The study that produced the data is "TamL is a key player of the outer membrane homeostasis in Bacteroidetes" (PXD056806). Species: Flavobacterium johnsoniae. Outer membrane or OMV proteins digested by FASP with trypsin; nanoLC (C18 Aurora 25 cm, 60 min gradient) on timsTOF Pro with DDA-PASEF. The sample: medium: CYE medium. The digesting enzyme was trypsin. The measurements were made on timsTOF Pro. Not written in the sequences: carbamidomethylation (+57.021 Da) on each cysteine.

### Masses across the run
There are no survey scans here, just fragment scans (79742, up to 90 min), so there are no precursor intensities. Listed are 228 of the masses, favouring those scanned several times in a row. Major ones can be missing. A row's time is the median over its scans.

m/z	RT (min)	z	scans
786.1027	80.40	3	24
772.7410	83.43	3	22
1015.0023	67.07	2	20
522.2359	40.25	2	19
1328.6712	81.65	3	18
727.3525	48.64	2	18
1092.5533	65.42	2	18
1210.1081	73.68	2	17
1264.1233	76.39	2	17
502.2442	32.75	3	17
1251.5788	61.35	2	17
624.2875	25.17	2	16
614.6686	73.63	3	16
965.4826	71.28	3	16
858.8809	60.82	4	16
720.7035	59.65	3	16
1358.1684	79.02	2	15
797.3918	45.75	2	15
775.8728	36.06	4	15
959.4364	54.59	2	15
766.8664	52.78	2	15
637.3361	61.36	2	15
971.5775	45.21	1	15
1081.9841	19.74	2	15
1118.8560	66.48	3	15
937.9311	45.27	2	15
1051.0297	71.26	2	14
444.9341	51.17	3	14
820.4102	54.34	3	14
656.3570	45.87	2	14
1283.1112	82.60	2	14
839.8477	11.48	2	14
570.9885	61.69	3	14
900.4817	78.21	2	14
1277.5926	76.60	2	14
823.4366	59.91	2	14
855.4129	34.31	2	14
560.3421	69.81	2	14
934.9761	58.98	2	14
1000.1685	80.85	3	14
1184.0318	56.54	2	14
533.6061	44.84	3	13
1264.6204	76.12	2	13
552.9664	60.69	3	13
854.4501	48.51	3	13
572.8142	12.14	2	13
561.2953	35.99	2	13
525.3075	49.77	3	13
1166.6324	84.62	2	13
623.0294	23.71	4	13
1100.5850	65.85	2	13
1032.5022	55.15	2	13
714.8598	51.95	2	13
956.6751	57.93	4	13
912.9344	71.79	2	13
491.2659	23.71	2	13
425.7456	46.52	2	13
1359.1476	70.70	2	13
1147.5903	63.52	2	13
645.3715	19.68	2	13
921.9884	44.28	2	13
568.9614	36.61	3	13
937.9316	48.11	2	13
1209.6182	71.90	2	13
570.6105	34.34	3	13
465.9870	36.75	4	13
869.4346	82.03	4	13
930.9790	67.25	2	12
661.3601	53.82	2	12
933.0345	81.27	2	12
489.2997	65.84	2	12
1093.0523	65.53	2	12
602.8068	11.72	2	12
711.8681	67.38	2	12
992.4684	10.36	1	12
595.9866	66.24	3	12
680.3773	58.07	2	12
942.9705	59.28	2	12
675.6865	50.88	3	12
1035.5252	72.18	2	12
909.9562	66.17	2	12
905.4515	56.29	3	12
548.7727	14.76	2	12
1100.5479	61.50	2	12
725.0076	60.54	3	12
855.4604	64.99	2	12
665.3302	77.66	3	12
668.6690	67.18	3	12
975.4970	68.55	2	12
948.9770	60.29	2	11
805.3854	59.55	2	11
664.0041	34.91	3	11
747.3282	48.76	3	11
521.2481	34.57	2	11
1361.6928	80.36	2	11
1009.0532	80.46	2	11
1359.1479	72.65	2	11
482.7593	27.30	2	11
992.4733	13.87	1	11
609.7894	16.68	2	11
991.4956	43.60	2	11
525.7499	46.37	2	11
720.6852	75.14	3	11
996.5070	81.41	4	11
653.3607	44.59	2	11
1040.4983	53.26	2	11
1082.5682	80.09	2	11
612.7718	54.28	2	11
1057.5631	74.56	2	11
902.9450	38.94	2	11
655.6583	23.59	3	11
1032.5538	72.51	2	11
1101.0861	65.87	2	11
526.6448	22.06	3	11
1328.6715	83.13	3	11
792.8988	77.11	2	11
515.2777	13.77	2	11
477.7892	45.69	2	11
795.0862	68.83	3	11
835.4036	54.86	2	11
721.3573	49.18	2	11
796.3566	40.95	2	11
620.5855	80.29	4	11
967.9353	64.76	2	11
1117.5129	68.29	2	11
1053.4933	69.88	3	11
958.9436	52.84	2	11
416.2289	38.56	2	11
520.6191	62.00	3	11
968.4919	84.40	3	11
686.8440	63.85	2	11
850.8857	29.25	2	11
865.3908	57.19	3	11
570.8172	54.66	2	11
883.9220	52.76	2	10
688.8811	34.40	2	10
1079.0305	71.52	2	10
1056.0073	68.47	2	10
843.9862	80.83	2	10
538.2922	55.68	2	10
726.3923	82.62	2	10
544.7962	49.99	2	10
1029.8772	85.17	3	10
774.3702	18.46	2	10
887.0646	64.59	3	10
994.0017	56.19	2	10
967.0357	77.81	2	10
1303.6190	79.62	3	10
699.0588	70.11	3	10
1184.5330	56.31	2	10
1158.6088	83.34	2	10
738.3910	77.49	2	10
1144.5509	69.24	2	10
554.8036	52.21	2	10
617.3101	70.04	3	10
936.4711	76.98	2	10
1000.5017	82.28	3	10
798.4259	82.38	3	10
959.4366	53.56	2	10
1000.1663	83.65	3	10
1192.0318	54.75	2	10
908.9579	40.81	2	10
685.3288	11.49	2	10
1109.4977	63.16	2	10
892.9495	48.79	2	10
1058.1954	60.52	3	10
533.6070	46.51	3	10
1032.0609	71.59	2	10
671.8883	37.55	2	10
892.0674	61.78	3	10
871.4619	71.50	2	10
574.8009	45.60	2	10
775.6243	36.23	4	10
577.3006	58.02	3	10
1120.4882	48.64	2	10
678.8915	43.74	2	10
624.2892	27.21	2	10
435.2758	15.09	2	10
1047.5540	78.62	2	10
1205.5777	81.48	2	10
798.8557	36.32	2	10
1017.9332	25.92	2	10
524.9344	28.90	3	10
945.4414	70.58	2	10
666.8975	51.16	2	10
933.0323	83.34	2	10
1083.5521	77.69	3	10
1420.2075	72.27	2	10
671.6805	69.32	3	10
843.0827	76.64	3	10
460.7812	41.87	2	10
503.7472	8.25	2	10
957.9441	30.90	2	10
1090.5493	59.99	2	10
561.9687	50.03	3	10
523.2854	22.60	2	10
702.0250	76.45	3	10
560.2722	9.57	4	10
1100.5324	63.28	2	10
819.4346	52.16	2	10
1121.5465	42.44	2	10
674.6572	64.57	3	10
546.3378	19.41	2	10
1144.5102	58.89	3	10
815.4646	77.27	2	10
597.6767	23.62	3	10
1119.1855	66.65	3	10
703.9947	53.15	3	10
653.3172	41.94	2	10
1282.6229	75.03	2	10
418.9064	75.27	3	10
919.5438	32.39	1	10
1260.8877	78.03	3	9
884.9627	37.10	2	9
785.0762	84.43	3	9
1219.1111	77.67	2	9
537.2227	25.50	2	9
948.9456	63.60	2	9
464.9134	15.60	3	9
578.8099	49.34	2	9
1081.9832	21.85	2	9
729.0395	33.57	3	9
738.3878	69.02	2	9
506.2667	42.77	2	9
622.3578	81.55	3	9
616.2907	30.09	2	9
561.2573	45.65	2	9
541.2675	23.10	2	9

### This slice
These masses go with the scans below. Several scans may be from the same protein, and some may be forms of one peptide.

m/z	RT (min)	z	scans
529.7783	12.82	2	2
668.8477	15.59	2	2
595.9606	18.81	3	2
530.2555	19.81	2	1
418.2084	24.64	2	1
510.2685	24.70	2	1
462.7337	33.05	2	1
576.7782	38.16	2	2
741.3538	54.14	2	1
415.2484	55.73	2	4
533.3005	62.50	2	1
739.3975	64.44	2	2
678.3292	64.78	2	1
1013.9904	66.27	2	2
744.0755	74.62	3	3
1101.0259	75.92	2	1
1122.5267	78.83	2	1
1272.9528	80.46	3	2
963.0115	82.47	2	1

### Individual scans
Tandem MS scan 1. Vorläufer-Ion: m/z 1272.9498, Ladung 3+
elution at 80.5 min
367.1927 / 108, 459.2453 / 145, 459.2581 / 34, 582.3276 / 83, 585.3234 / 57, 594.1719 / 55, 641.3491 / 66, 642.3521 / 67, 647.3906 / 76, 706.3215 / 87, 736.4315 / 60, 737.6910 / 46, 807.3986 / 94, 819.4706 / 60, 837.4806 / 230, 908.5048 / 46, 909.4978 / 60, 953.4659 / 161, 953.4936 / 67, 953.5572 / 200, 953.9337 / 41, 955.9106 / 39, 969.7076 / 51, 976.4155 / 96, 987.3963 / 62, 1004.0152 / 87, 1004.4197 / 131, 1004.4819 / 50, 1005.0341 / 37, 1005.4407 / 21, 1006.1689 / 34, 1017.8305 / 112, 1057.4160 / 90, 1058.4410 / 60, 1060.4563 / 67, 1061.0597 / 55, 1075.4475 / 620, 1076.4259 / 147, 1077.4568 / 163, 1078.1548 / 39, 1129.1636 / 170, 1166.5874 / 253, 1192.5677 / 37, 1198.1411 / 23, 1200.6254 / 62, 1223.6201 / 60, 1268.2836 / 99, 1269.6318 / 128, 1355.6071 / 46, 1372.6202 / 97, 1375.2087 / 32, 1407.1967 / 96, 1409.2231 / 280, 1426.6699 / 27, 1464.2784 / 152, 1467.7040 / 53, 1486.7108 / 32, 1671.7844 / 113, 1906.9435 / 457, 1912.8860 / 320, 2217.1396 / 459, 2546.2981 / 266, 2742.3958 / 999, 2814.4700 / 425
Peptide call: DANNCTNTLAPVTLDPLTPPTALSFSNTALSCPTNK
Probability: 0.90
Source protein: SprB (sprB, A1E5U5)
Ions assigned: 459.2581 (y4), 706.3215 (y6), 1192.5677 (y11), 1426.6699 (y13), 953.4659 (y18²⁺), 1004.0152 (y19²⁺), 2217.1396 (y21), 1166.5874 (y22²⁺), 2546.2981 (y24), 2742.3958 (y26), 1407.1967 (y27²⁺), 1004.4197 (b9), 1075.4475 (b10), 1372.6202 (b13), 987.3963 (b9-NH3), 1057.4160 (b10-H2O), 1058.4410 (b10-NH3), 1355.6071 (b13-NH3), 1467.7040 (b14-H2O), 976.4155 (a9)

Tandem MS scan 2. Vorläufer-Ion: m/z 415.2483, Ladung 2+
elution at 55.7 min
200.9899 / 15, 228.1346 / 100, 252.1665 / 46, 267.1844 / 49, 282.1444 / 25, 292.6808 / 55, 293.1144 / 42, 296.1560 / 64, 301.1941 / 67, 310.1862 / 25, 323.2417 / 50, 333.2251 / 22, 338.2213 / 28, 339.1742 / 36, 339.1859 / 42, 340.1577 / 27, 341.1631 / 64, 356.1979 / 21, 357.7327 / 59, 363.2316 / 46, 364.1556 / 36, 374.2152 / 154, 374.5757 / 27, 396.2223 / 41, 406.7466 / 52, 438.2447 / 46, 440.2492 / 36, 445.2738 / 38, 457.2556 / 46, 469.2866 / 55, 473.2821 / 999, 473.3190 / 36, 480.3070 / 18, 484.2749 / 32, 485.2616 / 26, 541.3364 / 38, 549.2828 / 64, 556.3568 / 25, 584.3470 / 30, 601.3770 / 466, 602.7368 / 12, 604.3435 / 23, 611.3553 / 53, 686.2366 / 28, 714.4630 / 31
Peptide call: DLKAINR
Probability: 0.90
Source protein: Uncharacterized protein (SAMN05444388_103266, A0A1M5KYT1)
Ions assigned: 473.2821 (y4), 601.3770 (y5), 301.1941 (y5²⁺), 714.4630 (y6), 357.7327 (y6²⁺), 541.3364 (b5), 584.3470 (y5-NH3), 292.6808 (y5-NH3²⁺), 228.1346 (internal-IN)

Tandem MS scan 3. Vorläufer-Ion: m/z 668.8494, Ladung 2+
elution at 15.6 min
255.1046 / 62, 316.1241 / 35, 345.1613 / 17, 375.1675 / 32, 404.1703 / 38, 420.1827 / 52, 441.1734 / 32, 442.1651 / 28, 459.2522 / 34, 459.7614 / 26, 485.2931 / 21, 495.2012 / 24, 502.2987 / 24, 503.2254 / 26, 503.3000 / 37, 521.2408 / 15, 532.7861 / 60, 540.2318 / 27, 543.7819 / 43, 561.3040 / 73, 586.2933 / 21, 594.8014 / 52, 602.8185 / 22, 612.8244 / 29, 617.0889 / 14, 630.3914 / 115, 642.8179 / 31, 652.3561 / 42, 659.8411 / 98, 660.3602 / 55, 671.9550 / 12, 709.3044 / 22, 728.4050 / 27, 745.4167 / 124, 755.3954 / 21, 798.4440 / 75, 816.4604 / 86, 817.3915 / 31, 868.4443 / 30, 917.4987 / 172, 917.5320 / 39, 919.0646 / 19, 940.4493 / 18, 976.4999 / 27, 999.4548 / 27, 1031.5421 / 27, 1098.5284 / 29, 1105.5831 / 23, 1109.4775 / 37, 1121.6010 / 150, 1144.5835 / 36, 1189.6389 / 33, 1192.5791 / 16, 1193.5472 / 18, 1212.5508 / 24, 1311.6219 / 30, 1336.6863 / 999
Peptide call: GTFNTLREAATR
Probability: 0.90
Source protein: Short-chain dehydrogenase/reductase SDR (Fjoh_4444, A5FBG6)
Ions assigned: 816.4604 (y7), 917.5320 (y8), 459.2522 (y8²⁺), 1031.5421 (y9), 420.1827 (b4), 521.2408 (b5), 798.4440 (y7-H2O), 503.2254 (b5-H2O), 1144.5835 (b11-H2O), 659.8411 (prec-H2O²⁺), 1336.6863 (prec)

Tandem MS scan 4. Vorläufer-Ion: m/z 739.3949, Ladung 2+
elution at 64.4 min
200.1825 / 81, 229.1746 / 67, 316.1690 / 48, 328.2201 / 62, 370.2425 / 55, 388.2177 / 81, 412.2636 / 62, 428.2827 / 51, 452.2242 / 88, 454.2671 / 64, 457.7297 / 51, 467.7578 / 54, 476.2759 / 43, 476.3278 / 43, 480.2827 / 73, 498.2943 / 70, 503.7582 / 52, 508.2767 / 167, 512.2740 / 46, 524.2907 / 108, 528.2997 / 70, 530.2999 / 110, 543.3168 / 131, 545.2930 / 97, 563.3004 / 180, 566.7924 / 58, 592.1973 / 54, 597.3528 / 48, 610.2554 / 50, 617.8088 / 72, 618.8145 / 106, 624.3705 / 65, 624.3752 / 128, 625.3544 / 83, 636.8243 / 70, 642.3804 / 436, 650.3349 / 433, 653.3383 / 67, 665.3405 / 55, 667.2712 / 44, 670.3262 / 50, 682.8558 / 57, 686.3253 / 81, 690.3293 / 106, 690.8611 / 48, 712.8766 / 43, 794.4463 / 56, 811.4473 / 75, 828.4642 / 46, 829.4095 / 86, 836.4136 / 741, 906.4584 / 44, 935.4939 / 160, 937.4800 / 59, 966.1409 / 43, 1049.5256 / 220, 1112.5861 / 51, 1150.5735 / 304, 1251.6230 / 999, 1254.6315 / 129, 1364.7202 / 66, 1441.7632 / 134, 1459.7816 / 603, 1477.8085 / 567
Peptide call: ILTTNVWSSELSK
Probability: 0.99
Source protein: UDP-glucose 6-dehydrogenase (Fjoh_0358, A5FN20)
Ions assigned: 476.2759 (y4), 563.3004 (y5), 650.3349 (y6), 836.4136 (y7), 935.4939 (y8), 1049.5256 (y9), 1150.5735 (y10), 1251.6230 (y11), 1364.7202 (y12), 682.8558 (y12²⁺), 328.2201 (b3), 543.3168 (b5), 642.3804 (b6), 828.4642 (b7), 545.2930 (y5-H2O), 566.7924 (y10-H2O²⁺), 617.8088 (y11-NH3²⁺), 624.3705 (b6-H2O), 625.3544 (b6-NH3), 811.4473 (b7-NH3)

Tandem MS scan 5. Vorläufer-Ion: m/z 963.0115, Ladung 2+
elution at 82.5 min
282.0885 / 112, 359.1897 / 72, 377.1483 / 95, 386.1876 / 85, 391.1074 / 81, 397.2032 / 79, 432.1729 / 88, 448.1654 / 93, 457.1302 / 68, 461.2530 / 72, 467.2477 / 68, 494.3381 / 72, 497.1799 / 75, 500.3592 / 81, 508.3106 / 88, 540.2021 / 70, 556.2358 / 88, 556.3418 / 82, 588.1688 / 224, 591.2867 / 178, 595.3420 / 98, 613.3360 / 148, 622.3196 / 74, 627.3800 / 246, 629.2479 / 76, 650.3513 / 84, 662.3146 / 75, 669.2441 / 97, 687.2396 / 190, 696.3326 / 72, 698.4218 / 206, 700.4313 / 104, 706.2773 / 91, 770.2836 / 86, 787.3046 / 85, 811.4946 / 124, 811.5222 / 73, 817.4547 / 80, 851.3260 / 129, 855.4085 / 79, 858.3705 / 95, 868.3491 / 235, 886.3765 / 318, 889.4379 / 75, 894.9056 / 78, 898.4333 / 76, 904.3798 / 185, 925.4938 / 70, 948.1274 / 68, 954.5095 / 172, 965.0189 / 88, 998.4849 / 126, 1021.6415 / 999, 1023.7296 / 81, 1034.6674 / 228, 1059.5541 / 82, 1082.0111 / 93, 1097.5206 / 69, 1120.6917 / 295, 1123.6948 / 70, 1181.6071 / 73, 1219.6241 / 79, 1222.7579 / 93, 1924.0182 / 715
Peptide call: N[+0.9840]GCGNTVTVPILAPLELR
Probability: 0.50
Other possibilities: NGCGN[+0.9840]TVTVPILAPLELR (0.30)
Positional isomers that this scan does not fully resolve.
Source protein: SprB (sprB, A1E5U5), if the peptide is right
Ions assigned (best match): 627.3800 (y5), 698.4218 (y6), 811.4946 (y7), 1021.6415 (y9), 1120.6917 (y10), 904.3798 (b9), 588.1688 (b6-NH3), 687.2396 (b7-NH3), 787.3046 (b8-H2O), 886.3765 (b9-H2O), 954.5095 (prec-NH3²⁺)

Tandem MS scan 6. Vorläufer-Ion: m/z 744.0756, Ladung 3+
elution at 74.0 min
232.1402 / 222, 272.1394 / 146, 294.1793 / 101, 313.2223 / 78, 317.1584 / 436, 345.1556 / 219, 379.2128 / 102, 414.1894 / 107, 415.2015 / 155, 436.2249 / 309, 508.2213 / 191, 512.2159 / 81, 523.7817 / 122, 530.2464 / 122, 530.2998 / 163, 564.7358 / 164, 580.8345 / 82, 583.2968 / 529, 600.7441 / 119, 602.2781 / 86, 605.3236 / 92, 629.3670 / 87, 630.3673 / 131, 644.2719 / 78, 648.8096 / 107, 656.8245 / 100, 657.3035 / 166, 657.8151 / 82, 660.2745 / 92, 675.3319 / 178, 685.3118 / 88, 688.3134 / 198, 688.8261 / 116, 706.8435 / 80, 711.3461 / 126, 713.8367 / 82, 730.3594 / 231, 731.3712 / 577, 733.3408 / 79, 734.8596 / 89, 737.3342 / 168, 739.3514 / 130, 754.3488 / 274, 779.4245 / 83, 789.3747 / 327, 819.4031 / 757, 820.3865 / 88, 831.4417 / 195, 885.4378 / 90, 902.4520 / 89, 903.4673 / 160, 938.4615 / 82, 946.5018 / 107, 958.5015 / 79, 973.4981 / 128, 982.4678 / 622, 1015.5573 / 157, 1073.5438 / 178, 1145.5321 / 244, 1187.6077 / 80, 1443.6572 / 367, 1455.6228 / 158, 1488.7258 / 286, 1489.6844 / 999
Peptide call: LLINHPEIEVVAINDIADNK
Probability: 0.90
Source protein: Glyceraldehyde 3-phosphate dehydrogenase (SAMN05444388_103213, A0A1M5KU26)
Ions assigned: 675.3319 (y6), 789.3747 (y7), 902.4520 (y8), 973.4981 (y9), 530.2998 (b9²⁺), 629.3670 (b11²⁺), 272.1394 (y5-NH3²⁺), 885.4378 (y8-NH3)

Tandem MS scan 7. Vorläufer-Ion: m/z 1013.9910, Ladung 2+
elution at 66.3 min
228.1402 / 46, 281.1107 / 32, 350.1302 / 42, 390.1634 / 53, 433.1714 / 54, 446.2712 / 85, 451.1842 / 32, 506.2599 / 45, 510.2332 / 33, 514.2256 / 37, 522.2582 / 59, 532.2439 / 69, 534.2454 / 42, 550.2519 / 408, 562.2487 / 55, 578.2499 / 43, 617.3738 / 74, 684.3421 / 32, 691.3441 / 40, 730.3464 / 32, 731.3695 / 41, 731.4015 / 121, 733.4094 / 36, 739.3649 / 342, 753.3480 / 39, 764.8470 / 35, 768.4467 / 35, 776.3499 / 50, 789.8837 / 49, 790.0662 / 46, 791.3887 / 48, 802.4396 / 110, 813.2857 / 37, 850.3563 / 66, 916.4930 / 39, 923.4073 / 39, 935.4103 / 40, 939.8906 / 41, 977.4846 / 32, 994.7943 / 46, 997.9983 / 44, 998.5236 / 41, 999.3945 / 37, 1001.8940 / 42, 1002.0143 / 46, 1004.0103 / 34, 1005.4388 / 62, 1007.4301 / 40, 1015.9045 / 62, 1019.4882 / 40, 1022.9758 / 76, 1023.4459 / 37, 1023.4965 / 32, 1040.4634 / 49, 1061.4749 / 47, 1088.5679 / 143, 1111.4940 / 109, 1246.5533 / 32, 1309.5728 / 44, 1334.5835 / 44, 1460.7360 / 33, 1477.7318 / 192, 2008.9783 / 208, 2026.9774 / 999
Peptide call: VSFDTPEYTANADGIGTLR
Probability: 0.99
Source protein: GDP-mannose 4,6-dehydratase (gmd, A0A1M5L362)
Ions assigned: 446.2712 (y4), 731.4015 (y7), 802.4396 (y8), 916.4930 (y9), 1088.5679 (y11), 1477.7318 (y14), 739.3649 (y14²⁺), 789.8837 (y15²⁺), 550.2519 (b5), 776.3499 (b7), 1040.4634 (b9), 1111.4940 (b10), 532.2439 (b5-H2O), 522.2582 (a5), 2026.9774 (prec), 390.1634 (internal-PEY), 451.1842 (internal-SFDT), 562.2487 (internal-PEYTA)

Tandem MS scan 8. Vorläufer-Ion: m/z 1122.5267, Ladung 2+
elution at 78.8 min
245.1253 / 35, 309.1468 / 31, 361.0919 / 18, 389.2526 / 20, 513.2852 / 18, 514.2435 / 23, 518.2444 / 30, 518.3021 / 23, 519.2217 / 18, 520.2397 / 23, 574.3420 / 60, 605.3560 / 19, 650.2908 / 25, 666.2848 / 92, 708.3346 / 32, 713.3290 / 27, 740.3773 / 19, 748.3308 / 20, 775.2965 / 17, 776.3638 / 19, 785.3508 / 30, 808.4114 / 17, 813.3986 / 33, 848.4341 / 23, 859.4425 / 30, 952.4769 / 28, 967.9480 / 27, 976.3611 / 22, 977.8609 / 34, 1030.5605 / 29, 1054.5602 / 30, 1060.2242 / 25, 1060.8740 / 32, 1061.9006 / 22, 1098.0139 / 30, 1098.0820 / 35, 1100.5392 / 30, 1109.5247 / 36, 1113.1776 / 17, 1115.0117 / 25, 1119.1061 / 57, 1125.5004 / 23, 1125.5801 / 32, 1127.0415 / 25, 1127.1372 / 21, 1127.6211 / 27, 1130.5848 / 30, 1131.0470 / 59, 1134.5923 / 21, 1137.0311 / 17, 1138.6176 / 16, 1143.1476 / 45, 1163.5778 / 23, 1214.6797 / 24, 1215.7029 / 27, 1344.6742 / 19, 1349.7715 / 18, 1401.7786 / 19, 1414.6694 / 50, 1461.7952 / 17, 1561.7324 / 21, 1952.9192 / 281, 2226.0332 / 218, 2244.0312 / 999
Peptide call: QYPFFFPEGNDDNVWLQK
Probability: 0.60
Source protein: GldB (gldB, Q9WWY2), if the peptide is right
Ions assigned: 574.3420 (y4), 1414.6694 (y12), 1561.7324 (y13), 1952.9192 (y16), 650.2908 (y11-H2O²⁺), 967.9480 (y16-H2O²⁺), 518.2444 (b4-H2O), 519.2217 (b4-NH3), 666.2848 (b5-NH3), 2244.0312 (prec)

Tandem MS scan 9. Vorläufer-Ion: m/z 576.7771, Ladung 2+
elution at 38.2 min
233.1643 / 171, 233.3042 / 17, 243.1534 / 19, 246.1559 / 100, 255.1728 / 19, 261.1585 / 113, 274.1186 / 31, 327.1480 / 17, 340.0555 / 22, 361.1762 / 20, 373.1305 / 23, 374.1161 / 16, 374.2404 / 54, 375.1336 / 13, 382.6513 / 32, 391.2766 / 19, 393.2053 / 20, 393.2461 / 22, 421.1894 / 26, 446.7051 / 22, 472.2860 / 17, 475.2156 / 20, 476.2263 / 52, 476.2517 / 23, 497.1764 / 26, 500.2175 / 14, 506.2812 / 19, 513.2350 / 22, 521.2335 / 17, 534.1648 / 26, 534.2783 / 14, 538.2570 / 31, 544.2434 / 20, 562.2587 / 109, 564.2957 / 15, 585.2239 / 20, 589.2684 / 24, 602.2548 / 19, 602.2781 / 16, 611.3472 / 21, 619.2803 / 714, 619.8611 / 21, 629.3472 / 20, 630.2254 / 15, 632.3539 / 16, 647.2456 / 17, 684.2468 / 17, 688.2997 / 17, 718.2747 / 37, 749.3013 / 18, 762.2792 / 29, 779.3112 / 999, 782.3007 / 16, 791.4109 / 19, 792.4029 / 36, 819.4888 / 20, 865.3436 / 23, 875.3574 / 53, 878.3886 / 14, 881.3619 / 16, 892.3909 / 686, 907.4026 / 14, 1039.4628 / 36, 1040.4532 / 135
Peptide call: LFLCGSNDAR
Probability: 0.99
Source protein: SprB (sprB, A1E5U5)
Ions assigned: 246.1559 (y2), 361.1762 (y3), 562.2587 (y5), 619.2803 (y6), 779.3112 (y7), 892.3909 (y8), 446.7051 (y8²⁺), 1039.4628 (y9), 261.1585 (b2), 374.2404 (b3), 534.2783 (b4), 907.4026 (b8), 544.2434 (y5-H2O), 602.2548 (y6-NH3), 762.2792 (y7-NH3), 875.3574 (y8-NH3), 243.1534 (b2-H2O), 233.1643 (a2), 506.2812 (a4), 421.1894 (internal-FLC)

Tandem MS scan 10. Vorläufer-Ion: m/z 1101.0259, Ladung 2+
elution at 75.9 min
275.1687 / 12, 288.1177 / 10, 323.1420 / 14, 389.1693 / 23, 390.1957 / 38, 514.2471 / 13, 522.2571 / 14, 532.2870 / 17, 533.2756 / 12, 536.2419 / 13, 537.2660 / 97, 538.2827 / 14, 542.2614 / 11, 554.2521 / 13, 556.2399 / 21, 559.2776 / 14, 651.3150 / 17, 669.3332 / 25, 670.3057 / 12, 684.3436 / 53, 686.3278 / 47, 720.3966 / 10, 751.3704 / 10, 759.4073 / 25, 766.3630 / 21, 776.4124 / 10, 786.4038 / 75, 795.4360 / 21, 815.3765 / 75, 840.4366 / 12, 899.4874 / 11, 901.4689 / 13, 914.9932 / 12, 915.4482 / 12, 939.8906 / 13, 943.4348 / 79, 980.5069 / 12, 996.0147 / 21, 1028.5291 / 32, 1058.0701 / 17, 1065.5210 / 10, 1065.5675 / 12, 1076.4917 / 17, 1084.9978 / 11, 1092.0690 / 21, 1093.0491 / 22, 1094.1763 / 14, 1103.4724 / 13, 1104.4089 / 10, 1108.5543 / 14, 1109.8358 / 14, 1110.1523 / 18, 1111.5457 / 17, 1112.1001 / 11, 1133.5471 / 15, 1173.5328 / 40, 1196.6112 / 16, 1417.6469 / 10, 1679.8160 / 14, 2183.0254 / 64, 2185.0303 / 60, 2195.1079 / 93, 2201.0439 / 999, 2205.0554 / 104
Peptide call: ITSEAGQVLETEQMFFDQK
Probability: 0.99
Source protein: LPS export ABC transporter protein LptC (SAMN05444388_101529, A0A1M5GRC0)
Ions assigned: 275.1687 (y2), 390.1957 (y3), 537.2660 (y4), 684.3436 (y5), 815.3765 (y6), 943.4348 (y7), 1173.5328 (y9), 559.2776 (b6), 786.4038 (b8), 899.4874 (b9), 1028.5291 (b10), 669.3332 (b7-H2O), 670.3057 (b7-NH3), 1111.5457 (b11-H2O), 2201.0439 (prec), 288.1177 (internal-SEA), 389.1693 (internal-TSEA)

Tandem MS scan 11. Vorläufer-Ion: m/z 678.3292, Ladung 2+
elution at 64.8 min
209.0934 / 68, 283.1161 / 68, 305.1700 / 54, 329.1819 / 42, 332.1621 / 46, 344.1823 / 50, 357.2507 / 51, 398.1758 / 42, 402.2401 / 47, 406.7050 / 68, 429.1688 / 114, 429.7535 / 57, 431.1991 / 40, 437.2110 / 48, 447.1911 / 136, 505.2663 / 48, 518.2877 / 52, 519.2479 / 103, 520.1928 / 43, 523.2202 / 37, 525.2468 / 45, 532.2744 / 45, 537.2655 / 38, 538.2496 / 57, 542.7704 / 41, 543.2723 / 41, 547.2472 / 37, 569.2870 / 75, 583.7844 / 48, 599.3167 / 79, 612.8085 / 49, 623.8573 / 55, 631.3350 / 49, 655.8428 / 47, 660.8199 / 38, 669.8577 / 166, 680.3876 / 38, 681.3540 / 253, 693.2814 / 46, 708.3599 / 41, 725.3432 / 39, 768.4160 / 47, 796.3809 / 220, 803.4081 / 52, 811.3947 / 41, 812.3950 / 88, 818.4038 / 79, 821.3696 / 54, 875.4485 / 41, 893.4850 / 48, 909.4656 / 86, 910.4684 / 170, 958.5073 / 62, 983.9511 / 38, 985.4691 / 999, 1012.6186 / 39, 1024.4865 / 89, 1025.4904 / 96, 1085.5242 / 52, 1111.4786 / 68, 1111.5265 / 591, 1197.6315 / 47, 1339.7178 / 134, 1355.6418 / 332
Peptide call: MLSDLDYLETR
Probability: 0.99
Source protein: UDP-glucose 6-dehydrogenase (Fjoh_0358, A5FN20)
Ions assigned: 518.2877 (y4), 681.3540 (y5), 796.3809 (y6), 909.4656 (y7), 1024.4865 (y8), 1111.5265 (y9), 612.8085 (y10²⁺), 332.1621 (b3), 447.1911 (b4), 1355.6418 (prec), 344.1823 (internal-LET), 505.2663 (internal-LDYL), 1025.4904 (y8 iso1)

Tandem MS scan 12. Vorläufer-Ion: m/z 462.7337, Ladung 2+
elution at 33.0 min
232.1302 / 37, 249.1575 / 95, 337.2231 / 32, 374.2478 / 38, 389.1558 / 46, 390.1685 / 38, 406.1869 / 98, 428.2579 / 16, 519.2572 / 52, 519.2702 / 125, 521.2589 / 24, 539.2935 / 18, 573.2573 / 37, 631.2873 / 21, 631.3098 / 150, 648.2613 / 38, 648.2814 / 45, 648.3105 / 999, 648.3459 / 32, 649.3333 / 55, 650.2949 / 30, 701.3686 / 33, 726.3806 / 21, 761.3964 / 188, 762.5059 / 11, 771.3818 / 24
Peptide call: YIELCAR
Probability: 0.99
Source protein: UDP-glucose 6-dehydrogenase (Fjoh_0358, A5FN20)
Ions assigned: 406.1869 (y3), 519.2702 (y4), 648.3105 (y5), 761.3964 (y6), 389.1558 (y3-NH3), 631.2873 (y5-NH3), 249.1575 (a2)

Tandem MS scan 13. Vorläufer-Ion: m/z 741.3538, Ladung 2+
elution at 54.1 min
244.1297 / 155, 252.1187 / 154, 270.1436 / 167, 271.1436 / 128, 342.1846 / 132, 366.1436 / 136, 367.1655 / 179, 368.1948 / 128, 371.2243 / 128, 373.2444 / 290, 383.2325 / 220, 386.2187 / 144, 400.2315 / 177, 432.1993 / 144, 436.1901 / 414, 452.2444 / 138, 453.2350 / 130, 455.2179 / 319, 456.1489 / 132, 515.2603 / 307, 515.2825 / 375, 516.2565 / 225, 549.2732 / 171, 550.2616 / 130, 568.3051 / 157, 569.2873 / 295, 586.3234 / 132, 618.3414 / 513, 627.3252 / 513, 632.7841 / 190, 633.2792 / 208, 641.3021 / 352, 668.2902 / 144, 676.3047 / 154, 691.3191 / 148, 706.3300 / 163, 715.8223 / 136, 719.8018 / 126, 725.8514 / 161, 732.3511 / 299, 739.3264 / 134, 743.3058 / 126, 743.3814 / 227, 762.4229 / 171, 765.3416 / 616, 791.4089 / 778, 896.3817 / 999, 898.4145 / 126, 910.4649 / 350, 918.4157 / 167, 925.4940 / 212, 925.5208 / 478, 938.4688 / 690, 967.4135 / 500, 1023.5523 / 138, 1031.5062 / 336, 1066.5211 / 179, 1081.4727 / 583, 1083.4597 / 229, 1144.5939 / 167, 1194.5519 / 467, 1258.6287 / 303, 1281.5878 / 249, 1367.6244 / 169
Peptide call: ISSINAMSELCEK
Probability: 0.99
Source protein: UDP-glucose 6-dehydrogenase (Fjoh_0358, A5FN20)
Ions assigned: 436.1901 (y3), 549.2732 (y4), 765.3416 (y6), 896.3817 (y7), 967.4135 (y8), 1081.4727 (y9), 1194.5519 (y10), 1281.5878 (y11), 641.3021 (y11²⁺), 515.2825 (b5), 586.3234 (b6), 632.7841 (y11-NH3²⁺), 676.3047 (y12-NH3²⁺), 270.1436 (b3-H2O), 383.2325 (b4-H2O), 568.3051 (b6-H2O), 569.2873 (b6-NH3), 732.3511 (prec-H2O²⁺)
Likely co-fragmented peptide: IDGEQFYLDQPR, charge 2, m/z 740.86; its peaks: 400.2315 (y3), 515.2603 (y4), 791.4089 (y6), 1367.6244 (y11)

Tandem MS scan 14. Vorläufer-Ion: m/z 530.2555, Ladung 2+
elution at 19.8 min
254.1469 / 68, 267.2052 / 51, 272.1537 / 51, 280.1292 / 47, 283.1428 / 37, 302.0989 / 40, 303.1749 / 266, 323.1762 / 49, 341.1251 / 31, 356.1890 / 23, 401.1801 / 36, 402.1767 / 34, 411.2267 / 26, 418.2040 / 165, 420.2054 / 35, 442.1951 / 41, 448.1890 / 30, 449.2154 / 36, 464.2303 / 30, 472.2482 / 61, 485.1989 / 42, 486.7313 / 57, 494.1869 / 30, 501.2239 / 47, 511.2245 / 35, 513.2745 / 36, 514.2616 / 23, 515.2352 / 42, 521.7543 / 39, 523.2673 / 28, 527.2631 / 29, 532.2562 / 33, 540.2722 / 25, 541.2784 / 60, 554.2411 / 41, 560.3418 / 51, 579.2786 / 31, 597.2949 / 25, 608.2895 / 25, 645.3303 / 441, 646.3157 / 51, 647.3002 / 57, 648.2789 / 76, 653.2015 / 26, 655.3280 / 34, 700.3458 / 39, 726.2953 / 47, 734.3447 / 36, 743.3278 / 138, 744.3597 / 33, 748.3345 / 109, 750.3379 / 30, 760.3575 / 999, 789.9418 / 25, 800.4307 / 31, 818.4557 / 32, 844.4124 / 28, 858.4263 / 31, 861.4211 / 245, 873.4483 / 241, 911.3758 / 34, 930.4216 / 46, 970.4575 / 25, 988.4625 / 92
Peptide call: ADIDNIDQR
Probability: 0.99
Source protein: Phosphoribosylaminoimidazole-succinocarboxamide synthase (purC, A5FGB9)
Ions assigned: 303.1749 (y2), 418.2040 (y3), 645.3303 (y5), 760.3575 (y6), 873.4483 (y7), 988.4625 (y8), 401.1801 (y3-NH3), 513.2745 (y4-H2O), 514.2616 (y4-NH3), 743.3278 (y6-NH3), 970.4575 (y8-H2O)

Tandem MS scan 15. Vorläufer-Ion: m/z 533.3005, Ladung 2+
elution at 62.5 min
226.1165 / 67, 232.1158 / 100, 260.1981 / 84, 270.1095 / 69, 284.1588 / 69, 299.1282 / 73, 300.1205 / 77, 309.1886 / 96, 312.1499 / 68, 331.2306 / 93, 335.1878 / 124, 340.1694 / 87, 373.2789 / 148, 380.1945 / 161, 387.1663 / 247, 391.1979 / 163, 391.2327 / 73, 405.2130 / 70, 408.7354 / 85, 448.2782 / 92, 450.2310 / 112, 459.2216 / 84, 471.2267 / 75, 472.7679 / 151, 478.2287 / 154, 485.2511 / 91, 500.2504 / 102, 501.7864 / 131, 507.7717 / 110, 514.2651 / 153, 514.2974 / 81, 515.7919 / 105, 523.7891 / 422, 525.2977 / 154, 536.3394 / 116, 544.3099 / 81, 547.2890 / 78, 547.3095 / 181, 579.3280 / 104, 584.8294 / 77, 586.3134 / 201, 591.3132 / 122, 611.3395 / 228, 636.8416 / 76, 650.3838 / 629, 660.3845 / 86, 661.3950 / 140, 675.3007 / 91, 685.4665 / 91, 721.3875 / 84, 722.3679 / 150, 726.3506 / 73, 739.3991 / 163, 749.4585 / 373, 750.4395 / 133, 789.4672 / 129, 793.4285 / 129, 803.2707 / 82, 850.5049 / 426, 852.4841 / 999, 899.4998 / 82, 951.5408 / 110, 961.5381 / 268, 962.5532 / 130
Peptide call: NVLQYLTSK
Probability: 0.98
Source protein: Phosphoribosylaminoimidazole-succinocarboxamide synthase (purC, A5FGB9)
Ions assigned: 335.1878 (y3), 448.2782 (y4), 611.3395 (y5), 739.3991 (y6), 852.4841 (y7), 951.5408 (y8), 721.3875 (y6-H2O), 722.3679 (y6-NH3), 309.1886 (b3-H2O), 405.2130 (internal-LQY)

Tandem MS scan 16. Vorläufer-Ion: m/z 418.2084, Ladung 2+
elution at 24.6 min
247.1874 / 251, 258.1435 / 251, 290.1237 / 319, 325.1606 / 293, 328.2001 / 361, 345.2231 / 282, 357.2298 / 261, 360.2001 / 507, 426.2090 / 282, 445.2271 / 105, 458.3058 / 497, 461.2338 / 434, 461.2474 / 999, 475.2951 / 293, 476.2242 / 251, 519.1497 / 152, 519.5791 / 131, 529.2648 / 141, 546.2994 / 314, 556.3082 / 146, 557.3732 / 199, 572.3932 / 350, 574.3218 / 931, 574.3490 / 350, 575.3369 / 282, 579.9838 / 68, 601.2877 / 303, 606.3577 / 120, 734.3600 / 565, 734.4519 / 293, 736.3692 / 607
Peptide call: TCLTNAR
Probability: 0.95
Source protein: SprB (sprB, A1E5U5)
Ions assigned: 360.2001 (y3), 461.2474 (y4), 574.3218 (y5), 734.3600 (y6), 476.2242 (b4)

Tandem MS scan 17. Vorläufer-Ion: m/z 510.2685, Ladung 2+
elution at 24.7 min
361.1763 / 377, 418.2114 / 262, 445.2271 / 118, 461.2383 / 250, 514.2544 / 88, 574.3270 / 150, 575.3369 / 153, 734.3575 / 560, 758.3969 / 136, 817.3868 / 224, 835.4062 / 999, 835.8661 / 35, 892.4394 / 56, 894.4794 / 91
Compared with scan 16, the neutral mass is about 184.12 Da heavier. The peaks in common include that scan's y4, y5 and y6.
Peptide call: AITCLTNAR
Probability: 0.99
Source protein: SprB (sprB, A1E5U5)
Ions assigned: 461.2383 (y4), 574.3270 (y5), 734.3575 (y6), 835.4062 (y7), 418.2114 (y7²⁺), 817.3868 (y7-H2O)

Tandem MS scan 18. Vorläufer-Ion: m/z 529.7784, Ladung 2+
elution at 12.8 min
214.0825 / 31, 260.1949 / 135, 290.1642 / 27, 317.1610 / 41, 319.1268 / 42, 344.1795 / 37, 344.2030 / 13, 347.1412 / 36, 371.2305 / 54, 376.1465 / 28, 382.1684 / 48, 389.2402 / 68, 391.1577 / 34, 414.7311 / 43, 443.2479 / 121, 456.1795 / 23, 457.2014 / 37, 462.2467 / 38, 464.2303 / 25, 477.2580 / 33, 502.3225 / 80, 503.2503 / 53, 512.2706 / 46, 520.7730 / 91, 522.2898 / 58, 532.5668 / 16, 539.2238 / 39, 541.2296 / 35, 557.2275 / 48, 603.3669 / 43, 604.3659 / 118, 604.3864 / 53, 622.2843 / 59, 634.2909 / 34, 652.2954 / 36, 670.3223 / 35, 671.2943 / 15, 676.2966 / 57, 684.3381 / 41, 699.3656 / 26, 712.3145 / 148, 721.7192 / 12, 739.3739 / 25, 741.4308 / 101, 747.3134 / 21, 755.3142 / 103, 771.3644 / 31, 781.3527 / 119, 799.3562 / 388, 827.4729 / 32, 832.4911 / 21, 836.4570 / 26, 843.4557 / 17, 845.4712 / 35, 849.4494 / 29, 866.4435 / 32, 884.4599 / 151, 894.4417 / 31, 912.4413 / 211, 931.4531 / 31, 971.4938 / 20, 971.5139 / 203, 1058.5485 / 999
Peptide call: SSGSHTIEIK
Probability: 0.99
Source protein: SprB (sprB, A1E5U5)
Ions assigned: 260.1949 (y2), 389.2402 (y3), 502.3225 (y4), 603.3669 (y5), 827.4729 (y7), 971.5139 (y9), 319.1268 (b4), 456.1795 (b5), 557.2275 (b6), 670.3223 (b7), 799.3562 (b8), 912.4413 (b9), 371.2305 (y3-H2O), 477.2580 (y9-H2O²⁺), 214.0825 (b3-H2O), 539.2238 (b6-H2O), 652.2954 (b7-H2O), 781.3527 (b8-H2O), 894.4417 (b9-H2O), 771.3644 (a8), 520.7730 (prec-H2O²⁺), 1058.5485 (prec), 344.1795 (internal-TIE)

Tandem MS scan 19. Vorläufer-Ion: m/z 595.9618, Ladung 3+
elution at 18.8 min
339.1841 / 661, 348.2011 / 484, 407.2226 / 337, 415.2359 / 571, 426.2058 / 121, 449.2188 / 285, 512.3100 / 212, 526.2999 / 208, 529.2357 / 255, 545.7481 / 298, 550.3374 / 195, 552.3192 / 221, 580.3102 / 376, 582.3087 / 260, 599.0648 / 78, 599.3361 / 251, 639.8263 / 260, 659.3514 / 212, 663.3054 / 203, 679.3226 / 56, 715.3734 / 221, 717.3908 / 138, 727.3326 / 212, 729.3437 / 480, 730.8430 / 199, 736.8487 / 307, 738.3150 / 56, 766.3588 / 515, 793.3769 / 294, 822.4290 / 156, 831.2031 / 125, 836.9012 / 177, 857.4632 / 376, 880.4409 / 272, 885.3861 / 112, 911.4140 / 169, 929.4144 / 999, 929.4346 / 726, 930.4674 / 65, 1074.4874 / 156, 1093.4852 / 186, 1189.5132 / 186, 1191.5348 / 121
Peptide call: ISKPGNPYYSNTDTTK
Probability: 0.90
Source protein: a variant or close relative of peptide-methionine (R)-S-oxide reductase (SAMN05444388_103255, A0A1M5KXT2)
Ions assigned: 679.3226 (y6), 766.3588 (y7), 929.4144 (y8), 729.3437 (y13²⁺), 793.3769 (y14²⁺), 836.9012 (y15²⁺), 857.4632 (b8), 911.4140 (y8-H2O), 1074.4874 (y9-H2O), 580.3102 (b6-NH3), 339.1841 (b7-NH3²⁺)

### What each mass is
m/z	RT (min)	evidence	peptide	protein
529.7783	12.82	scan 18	SSGSHTIEIK	sprB
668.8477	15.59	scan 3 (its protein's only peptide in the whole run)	GTFNTLREAATR	Short-chain dehydrogenase/reductase SDR (A5FBG6) (rests on one peptide)
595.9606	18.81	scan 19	ISKPGNPYYSNTDTTK	a variant or close relative of peptide-methionine (R)-S-oxide reductase (A0A1M5KXT2)
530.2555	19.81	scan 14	ADIDNIDQR	purC
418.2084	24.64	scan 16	TCLTNAR	sprB
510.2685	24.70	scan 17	AITCLTNAR	sprB
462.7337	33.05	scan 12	YIELCAR	UDP-glucose 6-dehydrogenase (A5FN20)
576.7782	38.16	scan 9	LFLCGSNDAR	sprB
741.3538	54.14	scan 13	ISSINAMSELCEK	UDP-glucose 6-dehydrogenase (A5FN20)
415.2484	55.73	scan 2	DLKAINR	Uncharacterized protein (A0A1M5KYT1)
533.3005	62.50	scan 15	NVLQYLTSK	purC
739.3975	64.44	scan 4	ILTTNVWSSELSK	UDP-glucose 6-dehydrogenase (A5FN20)
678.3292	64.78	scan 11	MLSDLDYLETR	UDP-glucose 6-dehydrogenase (A5FN20)
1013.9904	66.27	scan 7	VSFDTPEYTANADGIGTLR	gmd
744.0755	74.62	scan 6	LLINHPEIEVVAINDIADNK	Glyceraldehyde 3-phosphate dehydrogenase (A0A1M5KU26)
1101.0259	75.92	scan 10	ITSEAGQVLETEQMFFDQK	LPS export ABC transporter protein LptC (A0A1M5GRC0)
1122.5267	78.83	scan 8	QYPFFFPEGNDDNVWLQK (uncertain)	gldB, if the peptide is right
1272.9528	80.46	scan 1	DANNCTNTLAPVTLDPLTPPTALSFSNTALSCPTNK	sprB
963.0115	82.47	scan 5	N[+0.9840]GCGNTVTVPILAPLELR (uncertain)	sprB, if the peptide is right

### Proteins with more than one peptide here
- Scans 1, 9, 16, 17 and 18: 5 peptides of SprB (sprB, A1E5U5). These scans cover residues 101-110, 1394-1429, 3505-3514 and 5937-5945 of its 6497 residues. Scan 5 may belong here too.
- Scans 4, 11, 12 and 13: 4 peptides of UDP-glucose 6-dehydrogenase (Fjoh_0358, A5FN20). These scans cover residues 110-116, 209-221, 232-244 and 377-387 of its 463 residues.
- Scans 14 and 15: 2 peptides of Phosphoribosylaminoimidazole-succinocarboxamide synthase (purC, A5FGB9). These scans cover residues 297-305 and 309-317 of its 317 residues.